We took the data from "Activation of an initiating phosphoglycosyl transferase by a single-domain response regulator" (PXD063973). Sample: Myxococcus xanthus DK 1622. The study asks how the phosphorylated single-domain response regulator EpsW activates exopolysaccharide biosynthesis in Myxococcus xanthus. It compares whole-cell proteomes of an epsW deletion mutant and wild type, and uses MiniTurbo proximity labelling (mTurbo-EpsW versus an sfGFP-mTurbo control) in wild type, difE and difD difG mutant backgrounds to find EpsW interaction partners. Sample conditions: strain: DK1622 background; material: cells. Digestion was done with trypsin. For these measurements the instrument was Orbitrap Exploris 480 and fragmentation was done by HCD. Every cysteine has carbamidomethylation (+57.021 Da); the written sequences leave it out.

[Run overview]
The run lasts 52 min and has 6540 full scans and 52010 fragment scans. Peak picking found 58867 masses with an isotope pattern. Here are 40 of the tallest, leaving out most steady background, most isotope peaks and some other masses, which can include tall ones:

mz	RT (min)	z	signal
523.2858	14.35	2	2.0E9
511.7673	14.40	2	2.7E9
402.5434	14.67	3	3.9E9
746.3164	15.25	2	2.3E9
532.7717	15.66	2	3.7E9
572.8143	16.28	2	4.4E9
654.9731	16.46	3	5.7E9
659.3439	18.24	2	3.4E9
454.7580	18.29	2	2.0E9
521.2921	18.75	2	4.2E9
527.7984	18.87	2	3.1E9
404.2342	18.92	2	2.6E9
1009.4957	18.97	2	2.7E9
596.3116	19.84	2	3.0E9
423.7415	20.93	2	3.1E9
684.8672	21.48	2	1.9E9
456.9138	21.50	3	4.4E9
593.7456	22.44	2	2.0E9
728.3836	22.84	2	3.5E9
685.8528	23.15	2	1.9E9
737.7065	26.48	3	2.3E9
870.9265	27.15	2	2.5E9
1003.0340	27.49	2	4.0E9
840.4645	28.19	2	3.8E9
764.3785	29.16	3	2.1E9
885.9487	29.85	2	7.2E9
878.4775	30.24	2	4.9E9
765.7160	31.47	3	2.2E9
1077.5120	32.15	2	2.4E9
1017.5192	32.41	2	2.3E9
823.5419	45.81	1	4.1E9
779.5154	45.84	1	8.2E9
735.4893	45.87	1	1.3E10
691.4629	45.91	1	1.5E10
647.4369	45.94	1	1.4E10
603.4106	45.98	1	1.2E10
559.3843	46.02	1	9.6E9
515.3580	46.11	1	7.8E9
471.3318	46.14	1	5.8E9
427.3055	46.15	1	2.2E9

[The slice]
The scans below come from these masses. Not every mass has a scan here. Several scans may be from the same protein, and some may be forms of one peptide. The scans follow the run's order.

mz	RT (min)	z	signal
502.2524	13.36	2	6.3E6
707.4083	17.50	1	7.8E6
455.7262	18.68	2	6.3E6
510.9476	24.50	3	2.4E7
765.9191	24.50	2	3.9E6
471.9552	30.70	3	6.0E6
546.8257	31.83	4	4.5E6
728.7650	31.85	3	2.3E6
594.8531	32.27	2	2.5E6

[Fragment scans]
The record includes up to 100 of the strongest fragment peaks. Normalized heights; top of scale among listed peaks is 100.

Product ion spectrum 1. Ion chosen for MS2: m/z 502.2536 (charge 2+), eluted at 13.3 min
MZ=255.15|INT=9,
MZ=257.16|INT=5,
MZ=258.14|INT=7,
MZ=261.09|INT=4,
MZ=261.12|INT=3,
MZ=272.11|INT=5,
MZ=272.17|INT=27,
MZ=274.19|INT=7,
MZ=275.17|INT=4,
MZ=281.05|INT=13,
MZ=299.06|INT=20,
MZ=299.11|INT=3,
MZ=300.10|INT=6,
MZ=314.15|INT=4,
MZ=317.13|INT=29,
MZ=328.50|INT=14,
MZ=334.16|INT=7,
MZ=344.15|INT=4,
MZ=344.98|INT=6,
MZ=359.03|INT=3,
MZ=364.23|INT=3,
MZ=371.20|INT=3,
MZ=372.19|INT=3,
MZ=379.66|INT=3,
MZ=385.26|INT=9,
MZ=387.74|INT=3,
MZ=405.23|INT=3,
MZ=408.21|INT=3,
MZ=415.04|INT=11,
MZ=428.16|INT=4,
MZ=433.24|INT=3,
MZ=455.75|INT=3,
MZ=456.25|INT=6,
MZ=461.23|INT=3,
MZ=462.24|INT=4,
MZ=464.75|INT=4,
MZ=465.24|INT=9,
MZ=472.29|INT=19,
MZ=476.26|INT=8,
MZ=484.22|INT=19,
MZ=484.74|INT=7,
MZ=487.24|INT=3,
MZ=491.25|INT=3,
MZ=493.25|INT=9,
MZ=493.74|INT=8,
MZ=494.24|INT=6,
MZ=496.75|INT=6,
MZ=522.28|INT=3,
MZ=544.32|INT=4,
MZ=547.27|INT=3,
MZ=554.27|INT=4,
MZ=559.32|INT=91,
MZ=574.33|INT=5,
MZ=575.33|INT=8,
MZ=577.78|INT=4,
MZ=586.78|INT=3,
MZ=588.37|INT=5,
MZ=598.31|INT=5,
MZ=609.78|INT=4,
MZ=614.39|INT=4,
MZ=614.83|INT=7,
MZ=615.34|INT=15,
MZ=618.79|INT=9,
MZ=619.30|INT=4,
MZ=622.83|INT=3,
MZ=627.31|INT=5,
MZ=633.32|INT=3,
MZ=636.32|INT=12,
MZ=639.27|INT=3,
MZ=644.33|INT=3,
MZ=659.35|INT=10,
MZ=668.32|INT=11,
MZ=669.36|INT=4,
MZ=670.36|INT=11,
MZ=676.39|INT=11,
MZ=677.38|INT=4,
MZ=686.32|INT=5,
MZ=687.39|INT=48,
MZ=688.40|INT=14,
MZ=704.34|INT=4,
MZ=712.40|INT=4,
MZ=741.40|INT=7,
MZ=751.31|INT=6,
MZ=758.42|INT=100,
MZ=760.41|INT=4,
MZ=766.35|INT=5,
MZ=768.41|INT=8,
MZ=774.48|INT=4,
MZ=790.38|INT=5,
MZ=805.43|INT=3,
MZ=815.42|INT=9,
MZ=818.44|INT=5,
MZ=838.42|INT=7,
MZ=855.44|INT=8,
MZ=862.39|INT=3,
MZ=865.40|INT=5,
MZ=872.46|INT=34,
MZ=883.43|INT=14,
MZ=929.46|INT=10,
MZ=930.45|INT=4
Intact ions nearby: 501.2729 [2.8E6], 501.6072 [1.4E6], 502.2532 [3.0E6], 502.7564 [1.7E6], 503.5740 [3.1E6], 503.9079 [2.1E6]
Fragment assignments:
y2 +PR	272.17
y3 +L	385.26
y4 +S	472.29
y5 +S	559.32
y6 +Q	687.39
y7 +A	758.42
y8 +N	872.46
b3 +MNA	317.13
y2-NH3	255.15
y6-H2O	669.36
y6-NH3	670.36
y7-NH3	741.40
y7-NH3²⁺	371.20
y8-NH3	855.44
b3-NH3	300.10
b4-NH3	428.16
precursor-H2O²⁺	493.25
precursor-NH3²⁺	493.74
internal-NAQ	314.15
Best match: MNAQSSLPR (prob. 0.99)

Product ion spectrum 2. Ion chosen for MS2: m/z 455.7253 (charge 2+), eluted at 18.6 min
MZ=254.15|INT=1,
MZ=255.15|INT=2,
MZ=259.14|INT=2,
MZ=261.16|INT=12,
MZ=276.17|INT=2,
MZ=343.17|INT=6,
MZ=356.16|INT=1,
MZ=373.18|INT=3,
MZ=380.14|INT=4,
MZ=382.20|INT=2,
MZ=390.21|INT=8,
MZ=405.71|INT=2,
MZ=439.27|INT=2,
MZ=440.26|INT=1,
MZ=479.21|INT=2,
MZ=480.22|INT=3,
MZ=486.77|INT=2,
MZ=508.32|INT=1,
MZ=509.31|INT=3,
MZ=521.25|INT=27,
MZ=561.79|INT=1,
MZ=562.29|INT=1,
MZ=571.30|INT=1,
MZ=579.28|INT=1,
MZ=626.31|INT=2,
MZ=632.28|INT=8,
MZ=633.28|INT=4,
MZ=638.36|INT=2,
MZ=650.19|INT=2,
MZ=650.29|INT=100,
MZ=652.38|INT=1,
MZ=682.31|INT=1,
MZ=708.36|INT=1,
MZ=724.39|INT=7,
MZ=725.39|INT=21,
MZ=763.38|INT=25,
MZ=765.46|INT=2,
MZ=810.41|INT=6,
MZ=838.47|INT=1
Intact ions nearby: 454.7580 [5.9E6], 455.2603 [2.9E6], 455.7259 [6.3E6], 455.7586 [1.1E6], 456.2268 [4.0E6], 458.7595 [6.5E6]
Fragment assignments:
y3 +QSR	390.21
y5 +ME	650.29
y6 +L	763.38
y6²⁺	382.20
b2 +FL	261.16
y3-NH3	373.18
b5-NH3	632.28
Best match: FLMEQSR (prob. 0.80); FLEMQSR (prob. 0.05)

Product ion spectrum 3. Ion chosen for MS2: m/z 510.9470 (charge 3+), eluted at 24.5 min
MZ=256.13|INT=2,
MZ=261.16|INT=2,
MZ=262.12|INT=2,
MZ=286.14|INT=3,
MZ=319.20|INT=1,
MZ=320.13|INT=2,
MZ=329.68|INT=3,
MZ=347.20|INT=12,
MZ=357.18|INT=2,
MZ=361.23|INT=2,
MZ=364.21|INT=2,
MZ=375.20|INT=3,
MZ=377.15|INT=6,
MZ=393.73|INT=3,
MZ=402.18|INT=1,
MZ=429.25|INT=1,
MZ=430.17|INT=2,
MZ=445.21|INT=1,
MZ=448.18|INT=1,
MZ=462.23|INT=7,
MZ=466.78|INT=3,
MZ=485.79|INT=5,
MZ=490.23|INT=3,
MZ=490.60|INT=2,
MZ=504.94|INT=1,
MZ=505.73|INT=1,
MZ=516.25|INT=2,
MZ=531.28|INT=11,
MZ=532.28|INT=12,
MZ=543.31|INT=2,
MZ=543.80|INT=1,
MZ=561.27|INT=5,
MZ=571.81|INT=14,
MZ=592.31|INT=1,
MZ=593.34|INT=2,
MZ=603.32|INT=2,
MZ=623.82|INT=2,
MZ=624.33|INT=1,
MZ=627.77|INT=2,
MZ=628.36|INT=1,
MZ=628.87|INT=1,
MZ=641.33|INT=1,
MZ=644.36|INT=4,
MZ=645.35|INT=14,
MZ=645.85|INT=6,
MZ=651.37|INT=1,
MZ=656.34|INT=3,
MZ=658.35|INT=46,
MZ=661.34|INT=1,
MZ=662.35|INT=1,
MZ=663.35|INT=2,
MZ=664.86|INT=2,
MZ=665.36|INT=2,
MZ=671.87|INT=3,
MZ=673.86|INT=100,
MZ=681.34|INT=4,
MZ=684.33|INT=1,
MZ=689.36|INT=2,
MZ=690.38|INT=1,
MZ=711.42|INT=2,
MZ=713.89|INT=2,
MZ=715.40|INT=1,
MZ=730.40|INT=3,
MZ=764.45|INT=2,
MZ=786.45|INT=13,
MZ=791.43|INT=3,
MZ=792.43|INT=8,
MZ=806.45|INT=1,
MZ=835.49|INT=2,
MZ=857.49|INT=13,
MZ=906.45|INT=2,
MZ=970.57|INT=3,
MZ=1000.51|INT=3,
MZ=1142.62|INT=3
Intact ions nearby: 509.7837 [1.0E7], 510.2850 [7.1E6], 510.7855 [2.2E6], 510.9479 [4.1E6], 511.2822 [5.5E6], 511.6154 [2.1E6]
Fragment assignments:
y3 +ATR	347.20
y4 +D	462.23
y6 +PV	658.35
y6²⁺	329.68
y7 +K	786.45
y7²⁺	393.73
y8 +A	857.49
y8²⁺	429.25
y9 +L	970.57
y9²⁺	485.79
y11 +GD	1142.62
y11²⁺	571.81
y12²⁺ +F	645.35
y13²⁺ +G	673.86
y14²⁺ +I	730.40
b6	561.27
y6-NH3	641.33
b7-H2O	656.34
precursor-H2O³⁺	504.94
internal-GFG	262.12
internal-GDL	286.14
internal-FGD	320.13
internal-GDLA	357.18
internal-GFGD	377.15
Best match: AIGFGDLAKPVDATR (prob. 0.99)
Looks chimeric with: GGLFIPDTAK (2+), giving y3 319.20, b4 375.20, y5 531.28, y6 644.36, y7 791.43

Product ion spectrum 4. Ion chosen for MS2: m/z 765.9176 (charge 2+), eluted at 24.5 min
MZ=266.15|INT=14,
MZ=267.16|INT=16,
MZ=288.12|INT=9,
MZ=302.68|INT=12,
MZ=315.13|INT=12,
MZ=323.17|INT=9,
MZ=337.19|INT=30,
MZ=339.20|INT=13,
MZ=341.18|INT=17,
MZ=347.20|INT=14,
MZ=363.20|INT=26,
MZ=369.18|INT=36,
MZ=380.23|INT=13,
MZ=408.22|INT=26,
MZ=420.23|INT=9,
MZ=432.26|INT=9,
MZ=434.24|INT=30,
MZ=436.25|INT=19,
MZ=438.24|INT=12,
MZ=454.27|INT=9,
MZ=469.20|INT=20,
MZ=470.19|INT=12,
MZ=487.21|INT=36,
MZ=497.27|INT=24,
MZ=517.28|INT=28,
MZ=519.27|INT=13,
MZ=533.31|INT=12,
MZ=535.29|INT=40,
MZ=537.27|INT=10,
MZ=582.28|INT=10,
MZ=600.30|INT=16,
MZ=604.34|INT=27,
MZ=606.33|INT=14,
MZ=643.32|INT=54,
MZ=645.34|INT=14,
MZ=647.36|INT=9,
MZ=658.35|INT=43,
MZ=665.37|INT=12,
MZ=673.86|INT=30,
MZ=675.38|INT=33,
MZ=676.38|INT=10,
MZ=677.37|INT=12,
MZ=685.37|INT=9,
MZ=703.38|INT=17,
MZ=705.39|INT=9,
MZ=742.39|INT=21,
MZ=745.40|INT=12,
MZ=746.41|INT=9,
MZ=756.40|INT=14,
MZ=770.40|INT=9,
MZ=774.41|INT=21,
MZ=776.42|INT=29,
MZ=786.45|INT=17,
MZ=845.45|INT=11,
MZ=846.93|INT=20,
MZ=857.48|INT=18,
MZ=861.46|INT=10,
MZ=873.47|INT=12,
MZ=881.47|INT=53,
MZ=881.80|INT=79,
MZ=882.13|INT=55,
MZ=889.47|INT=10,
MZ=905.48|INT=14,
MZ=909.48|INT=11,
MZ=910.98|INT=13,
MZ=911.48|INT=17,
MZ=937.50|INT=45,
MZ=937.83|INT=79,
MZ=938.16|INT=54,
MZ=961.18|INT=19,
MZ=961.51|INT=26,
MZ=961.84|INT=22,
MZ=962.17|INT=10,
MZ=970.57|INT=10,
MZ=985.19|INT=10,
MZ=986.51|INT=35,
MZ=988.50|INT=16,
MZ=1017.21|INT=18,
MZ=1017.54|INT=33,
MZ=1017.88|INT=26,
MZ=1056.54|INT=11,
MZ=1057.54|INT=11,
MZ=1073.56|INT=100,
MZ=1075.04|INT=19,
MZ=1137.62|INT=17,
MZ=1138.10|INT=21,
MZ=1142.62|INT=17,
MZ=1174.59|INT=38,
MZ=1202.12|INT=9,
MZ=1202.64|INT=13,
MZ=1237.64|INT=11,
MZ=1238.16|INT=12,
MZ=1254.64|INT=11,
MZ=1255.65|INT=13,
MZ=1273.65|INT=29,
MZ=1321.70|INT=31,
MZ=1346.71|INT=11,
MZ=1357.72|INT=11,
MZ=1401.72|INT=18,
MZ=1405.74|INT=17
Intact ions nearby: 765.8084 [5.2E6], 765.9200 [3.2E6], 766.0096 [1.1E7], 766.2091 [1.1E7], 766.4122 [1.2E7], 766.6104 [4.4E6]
The same neutral mass as scan 3, at another charge and at about the same time. Recurring here: that scan's y3, y6, y7, y8, y9, y11, y12²⁺ and y13²⁺.
Fragment assignments:
y3 +ATR	347.20
y6 +PVD	658.35
y7 +K	786.45
y8 +A	857.48
y9 +L	970.57
y11 +GD	1142.62
y12²⁺ +F	645.34
y13 +G	1346.71
y13²⁺	673.86
b8	745.40
b9 +K	873.47
b13-H2O	1237.64
Best match: AIGFGDLAKPVDATR (prob. 0.90)
Looks chimeric with: VAAPPPAATPAAPAPAAEKPVEKPGHQVTSPFVGTFYR (5+), giving b4 339.20, b5 436.25, b6 533.31, b7 604.34, y5 643.32, b8 675.38, y6 742.39, y8 986.51, y10 1174.59, y11 1273.65, y12 1401.72

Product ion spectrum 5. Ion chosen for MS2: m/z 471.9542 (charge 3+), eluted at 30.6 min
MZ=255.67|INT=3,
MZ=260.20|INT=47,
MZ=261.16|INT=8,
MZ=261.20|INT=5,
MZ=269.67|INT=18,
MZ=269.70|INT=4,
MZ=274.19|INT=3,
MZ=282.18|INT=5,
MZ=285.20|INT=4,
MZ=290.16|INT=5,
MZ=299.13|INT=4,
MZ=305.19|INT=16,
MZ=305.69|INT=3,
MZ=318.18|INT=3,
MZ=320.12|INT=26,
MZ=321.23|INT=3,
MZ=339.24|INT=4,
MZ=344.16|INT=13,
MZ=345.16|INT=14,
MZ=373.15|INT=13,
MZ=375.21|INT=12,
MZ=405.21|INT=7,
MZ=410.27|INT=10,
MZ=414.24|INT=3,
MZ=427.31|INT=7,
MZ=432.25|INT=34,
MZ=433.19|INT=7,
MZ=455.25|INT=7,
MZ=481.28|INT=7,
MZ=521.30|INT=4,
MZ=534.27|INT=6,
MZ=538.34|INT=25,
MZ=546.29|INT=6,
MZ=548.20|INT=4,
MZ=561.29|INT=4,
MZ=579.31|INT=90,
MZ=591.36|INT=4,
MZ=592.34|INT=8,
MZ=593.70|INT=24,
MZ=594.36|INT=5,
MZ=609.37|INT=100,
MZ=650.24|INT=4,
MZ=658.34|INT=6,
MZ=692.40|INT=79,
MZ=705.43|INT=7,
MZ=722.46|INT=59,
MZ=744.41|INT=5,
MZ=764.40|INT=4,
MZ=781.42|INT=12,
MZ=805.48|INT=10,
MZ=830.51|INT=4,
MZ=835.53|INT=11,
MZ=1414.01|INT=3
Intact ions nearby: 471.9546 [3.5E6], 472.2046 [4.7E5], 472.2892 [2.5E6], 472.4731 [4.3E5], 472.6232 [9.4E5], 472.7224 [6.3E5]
Fragment assignments:
y2 +LK	260.20
y4 +GD	432.25
y5 +F	579.31
y5²⁺	290.16
y6 +L	692.40
y7 +L	805.48
b3 +KPL	339.24
b4 +A	410.27
b5 +Q	538.34
b5²⁺	269.67
b6 +A	609.37
b6²⁺	305.19
b7 +L	722.46
b8 +L	835.53
y4-H2O	414.24
y5-H2O	561.29
b3-H2O	321.23
b5-NH3	521.30
b5-NH3²⁺	261.16
b6-H2O	591.36
b6-NH3	592.34
b7-NH3	705.43
internal-PLA	282.18
internal-FGD	320.12
internal-PLAQA	481.28
Best match: KPLAQALLFGDLK (prob. 0.99)

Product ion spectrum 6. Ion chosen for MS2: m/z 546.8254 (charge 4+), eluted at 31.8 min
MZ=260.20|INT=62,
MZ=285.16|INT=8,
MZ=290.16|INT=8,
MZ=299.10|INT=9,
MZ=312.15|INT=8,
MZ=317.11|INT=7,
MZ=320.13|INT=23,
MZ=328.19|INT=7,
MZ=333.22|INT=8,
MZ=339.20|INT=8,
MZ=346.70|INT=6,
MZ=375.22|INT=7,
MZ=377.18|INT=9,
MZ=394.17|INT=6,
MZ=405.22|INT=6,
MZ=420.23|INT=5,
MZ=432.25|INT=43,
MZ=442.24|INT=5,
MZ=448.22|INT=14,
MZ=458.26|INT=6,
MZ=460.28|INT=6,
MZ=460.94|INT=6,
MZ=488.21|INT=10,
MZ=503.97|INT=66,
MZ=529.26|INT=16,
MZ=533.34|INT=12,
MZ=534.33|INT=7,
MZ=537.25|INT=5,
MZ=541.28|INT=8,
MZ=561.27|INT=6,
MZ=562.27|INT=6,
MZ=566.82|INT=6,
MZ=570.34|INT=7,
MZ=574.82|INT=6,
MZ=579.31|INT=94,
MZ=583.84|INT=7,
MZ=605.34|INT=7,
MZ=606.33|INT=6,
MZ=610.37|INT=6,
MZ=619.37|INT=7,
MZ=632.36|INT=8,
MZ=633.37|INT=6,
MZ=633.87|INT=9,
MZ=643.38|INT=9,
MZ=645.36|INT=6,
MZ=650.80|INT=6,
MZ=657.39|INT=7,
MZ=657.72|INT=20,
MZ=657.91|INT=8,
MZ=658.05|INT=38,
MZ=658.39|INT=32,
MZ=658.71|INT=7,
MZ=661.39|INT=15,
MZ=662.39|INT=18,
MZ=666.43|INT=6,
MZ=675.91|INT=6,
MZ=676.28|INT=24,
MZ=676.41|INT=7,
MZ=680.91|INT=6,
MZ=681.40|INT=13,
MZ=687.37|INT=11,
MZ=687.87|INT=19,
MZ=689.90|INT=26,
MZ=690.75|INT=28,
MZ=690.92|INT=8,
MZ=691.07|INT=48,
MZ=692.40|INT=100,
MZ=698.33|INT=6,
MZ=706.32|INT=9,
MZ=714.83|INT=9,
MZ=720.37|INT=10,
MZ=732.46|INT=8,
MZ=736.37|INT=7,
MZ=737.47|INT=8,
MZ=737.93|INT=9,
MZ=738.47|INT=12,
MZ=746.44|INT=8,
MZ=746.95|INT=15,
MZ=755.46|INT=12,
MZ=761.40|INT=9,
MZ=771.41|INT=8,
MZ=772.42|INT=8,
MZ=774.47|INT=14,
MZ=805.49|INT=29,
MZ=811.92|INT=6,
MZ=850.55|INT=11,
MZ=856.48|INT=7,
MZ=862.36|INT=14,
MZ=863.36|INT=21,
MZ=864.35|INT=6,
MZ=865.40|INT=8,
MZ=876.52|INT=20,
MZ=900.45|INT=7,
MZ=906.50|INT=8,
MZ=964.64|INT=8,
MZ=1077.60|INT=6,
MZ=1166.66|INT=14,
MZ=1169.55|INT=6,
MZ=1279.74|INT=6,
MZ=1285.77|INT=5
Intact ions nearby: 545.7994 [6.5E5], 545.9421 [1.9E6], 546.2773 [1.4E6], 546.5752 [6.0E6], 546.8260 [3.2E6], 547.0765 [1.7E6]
Fragment assignments:
y2 +LK	260.20
y3 +D	375.22
y4 +G	432.25
y5 +F	579.31
y5²⁺	290.16
y6 +L	692.40
y6²⁺	346.70
y7 +L	805.49
y8 +A	876.52
y12	1285.77
y12²⁺	643.38
y17³⁺	619.37
y18³⁺ +D	657.72
y19³⁺ +V	690.75
b3 +LVD	328.19
b4 +N	442.24
b5 +S	529.26
b13²⁺	689.90
b13³⁺	460.28
b14²⁺ +L	746.44
b13-H2O²⁺	680.91
b13-NH3²⁺	681.40
b14-NH3²⁺	737.93
internal-DNS-H2O	299.10
internal-DNS	317.11
internal-FGD	320.13
Best match: LVDNSLKKPLAQALLFGDLK picked at isotope +1 (prob. 0.99)

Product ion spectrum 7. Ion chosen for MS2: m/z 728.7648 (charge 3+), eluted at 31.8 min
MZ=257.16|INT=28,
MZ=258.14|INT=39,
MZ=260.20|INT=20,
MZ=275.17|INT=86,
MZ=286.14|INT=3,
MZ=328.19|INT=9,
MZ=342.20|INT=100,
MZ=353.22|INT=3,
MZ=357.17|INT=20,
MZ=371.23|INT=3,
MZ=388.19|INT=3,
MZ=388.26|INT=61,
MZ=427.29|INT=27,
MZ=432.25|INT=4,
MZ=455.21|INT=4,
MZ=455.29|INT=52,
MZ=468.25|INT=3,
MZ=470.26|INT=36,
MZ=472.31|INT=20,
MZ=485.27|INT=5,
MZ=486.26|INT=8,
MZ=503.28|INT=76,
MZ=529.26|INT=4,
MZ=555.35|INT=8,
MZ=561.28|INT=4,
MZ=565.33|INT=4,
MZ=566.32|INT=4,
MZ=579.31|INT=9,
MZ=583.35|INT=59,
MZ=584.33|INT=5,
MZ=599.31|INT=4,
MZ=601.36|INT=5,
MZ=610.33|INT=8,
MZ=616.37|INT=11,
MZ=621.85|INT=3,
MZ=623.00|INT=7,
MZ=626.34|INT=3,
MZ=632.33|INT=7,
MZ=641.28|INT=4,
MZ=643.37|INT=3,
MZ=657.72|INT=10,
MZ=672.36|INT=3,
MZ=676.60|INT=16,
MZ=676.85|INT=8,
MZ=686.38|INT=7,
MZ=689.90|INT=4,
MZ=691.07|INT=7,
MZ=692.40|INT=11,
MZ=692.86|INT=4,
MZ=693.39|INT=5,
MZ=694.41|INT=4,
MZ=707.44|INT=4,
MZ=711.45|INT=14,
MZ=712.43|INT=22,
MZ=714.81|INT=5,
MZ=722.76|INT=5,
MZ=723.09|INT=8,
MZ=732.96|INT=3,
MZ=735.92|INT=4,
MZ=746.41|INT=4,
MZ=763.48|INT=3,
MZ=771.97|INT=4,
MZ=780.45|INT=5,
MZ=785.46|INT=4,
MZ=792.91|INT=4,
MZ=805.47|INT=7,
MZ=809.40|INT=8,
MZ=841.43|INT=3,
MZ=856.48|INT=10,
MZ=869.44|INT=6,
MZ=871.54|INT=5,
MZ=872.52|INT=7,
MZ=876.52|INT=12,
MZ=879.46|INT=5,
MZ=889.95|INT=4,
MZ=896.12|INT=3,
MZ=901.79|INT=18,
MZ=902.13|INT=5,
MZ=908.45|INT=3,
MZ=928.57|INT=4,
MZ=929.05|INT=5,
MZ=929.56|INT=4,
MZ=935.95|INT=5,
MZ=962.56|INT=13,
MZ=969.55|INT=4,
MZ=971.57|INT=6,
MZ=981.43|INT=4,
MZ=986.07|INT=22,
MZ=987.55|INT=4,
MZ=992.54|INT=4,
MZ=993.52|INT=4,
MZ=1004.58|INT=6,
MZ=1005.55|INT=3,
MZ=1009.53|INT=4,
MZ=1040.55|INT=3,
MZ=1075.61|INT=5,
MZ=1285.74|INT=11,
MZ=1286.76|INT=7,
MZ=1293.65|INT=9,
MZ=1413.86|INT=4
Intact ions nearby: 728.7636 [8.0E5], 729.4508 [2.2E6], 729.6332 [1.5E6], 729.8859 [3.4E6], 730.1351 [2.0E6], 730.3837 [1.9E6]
Fragment assignments:
y2 +LK	260.20
y4 +GD	432.25
y5 +F	579.31
y6 +L	692.40
y7 +L	805.47
y8 +A	876.52
y9 +Q	1004.58
y10 +A	1075.61
y12 +PL	1285.74
y13 +K	1413.86
y16²⁺ +SLK	871.54
y17²⁺ +N	928.57
y18²⁺ +D	986.07
y18³⁺	657.72
b3 +LVD	328.19
b5 +NS	529.26
b13²⁺	689.90
b18²⁺	962.56
y9-NH3	987.55
precursor-NH3³⁺	722.76
Best match: LVDNSLKKPLAQALLFGDLK picked at isotope +1 (prob. 0.90)

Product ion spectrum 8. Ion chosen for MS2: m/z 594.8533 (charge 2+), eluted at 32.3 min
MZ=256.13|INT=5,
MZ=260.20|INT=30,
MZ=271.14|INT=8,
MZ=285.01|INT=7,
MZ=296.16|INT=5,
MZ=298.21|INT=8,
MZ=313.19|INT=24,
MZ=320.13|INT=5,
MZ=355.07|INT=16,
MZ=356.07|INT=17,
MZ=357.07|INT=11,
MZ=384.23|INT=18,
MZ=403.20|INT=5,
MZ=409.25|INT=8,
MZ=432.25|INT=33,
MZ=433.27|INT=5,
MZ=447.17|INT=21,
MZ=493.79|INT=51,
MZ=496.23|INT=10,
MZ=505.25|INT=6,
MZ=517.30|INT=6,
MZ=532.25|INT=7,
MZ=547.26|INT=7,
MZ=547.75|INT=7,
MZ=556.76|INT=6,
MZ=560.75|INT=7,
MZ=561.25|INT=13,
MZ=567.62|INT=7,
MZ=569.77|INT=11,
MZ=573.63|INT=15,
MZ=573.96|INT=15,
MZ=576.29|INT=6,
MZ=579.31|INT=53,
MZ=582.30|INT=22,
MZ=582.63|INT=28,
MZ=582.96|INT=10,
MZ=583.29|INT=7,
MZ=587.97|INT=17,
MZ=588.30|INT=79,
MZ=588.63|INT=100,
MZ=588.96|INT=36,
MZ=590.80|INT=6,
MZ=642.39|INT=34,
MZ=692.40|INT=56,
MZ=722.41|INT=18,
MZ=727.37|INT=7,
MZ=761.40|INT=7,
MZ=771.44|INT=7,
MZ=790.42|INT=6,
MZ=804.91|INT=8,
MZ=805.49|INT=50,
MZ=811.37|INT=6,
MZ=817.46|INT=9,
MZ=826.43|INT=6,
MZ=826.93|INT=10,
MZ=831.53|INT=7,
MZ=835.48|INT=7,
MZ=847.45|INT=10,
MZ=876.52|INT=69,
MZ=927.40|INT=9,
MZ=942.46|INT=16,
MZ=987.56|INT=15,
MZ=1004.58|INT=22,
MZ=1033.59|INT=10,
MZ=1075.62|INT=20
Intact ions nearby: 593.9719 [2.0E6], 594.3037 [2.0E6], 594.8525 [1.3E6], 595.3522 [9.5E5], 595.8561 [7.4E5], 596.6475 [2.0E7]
Compared with scan 5, this peptide measures about 225.15 Da lighter. Shared peaks include that scan's y2, y4, y5, y6 and y7. Moved by the same mass: that scan's b5 to 313.19 (b3 here), b6 to 384.23 (b4 here).
Fragment assignments:
y2 +LK	260.20
y4 +GD	432.25
y5 +F	579.31
y6 +L	692.40
y7 +L	805.49
y8 +A	876.52
y9 +Q	1004.58
y10 +A	1075.62
b3 +LAQ	313.19
b4 +A	384.23
y9-NH3	987.56
y9-H2O²⁺	493.79
b3-NH3	296.16
internal-AQA	271.14
internal-ALL	298.21
internal-FGD	320.13
Best match: LAQALLFGDLK (prob. 0.99)

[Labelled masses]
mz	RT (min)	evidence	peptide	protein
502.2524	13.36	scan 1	MNAQSSLPR	Glutathione S-transferase (Q1D6B3)
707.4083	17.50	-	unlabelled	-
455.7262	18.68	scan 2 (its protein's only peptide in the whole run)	FLMEQSR (uncertain)	Uncharacterized protein (Q1DAX0), if the peptide is right (rests on one peptide)
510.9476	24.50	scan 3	AIGFGDLAKPVDATR	clpA
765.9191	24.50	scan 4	AIGFGDLAKPVDATR	clpA
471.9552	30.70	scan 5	KPLAQALLFGDLK	clpA
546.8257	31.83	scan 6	LVDNSLKKPLAQALLFGDLK picked at isotope +1	clpA
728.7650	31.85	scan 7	LVDNSLKKPLAQALLFGDLK picked at isotope +1	clpA
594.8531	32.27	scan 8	LAQALLFGDLK	clpA

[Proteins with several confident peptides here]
- Scans 3, 4, 5, 6, 7 and 8: 4 peptides of ATP-dependent Clp protease, ATP-binding subunit ClpA (clpA, Q1CZL2). These scans cover residues 626-640 and 720-739 of its 765 residues.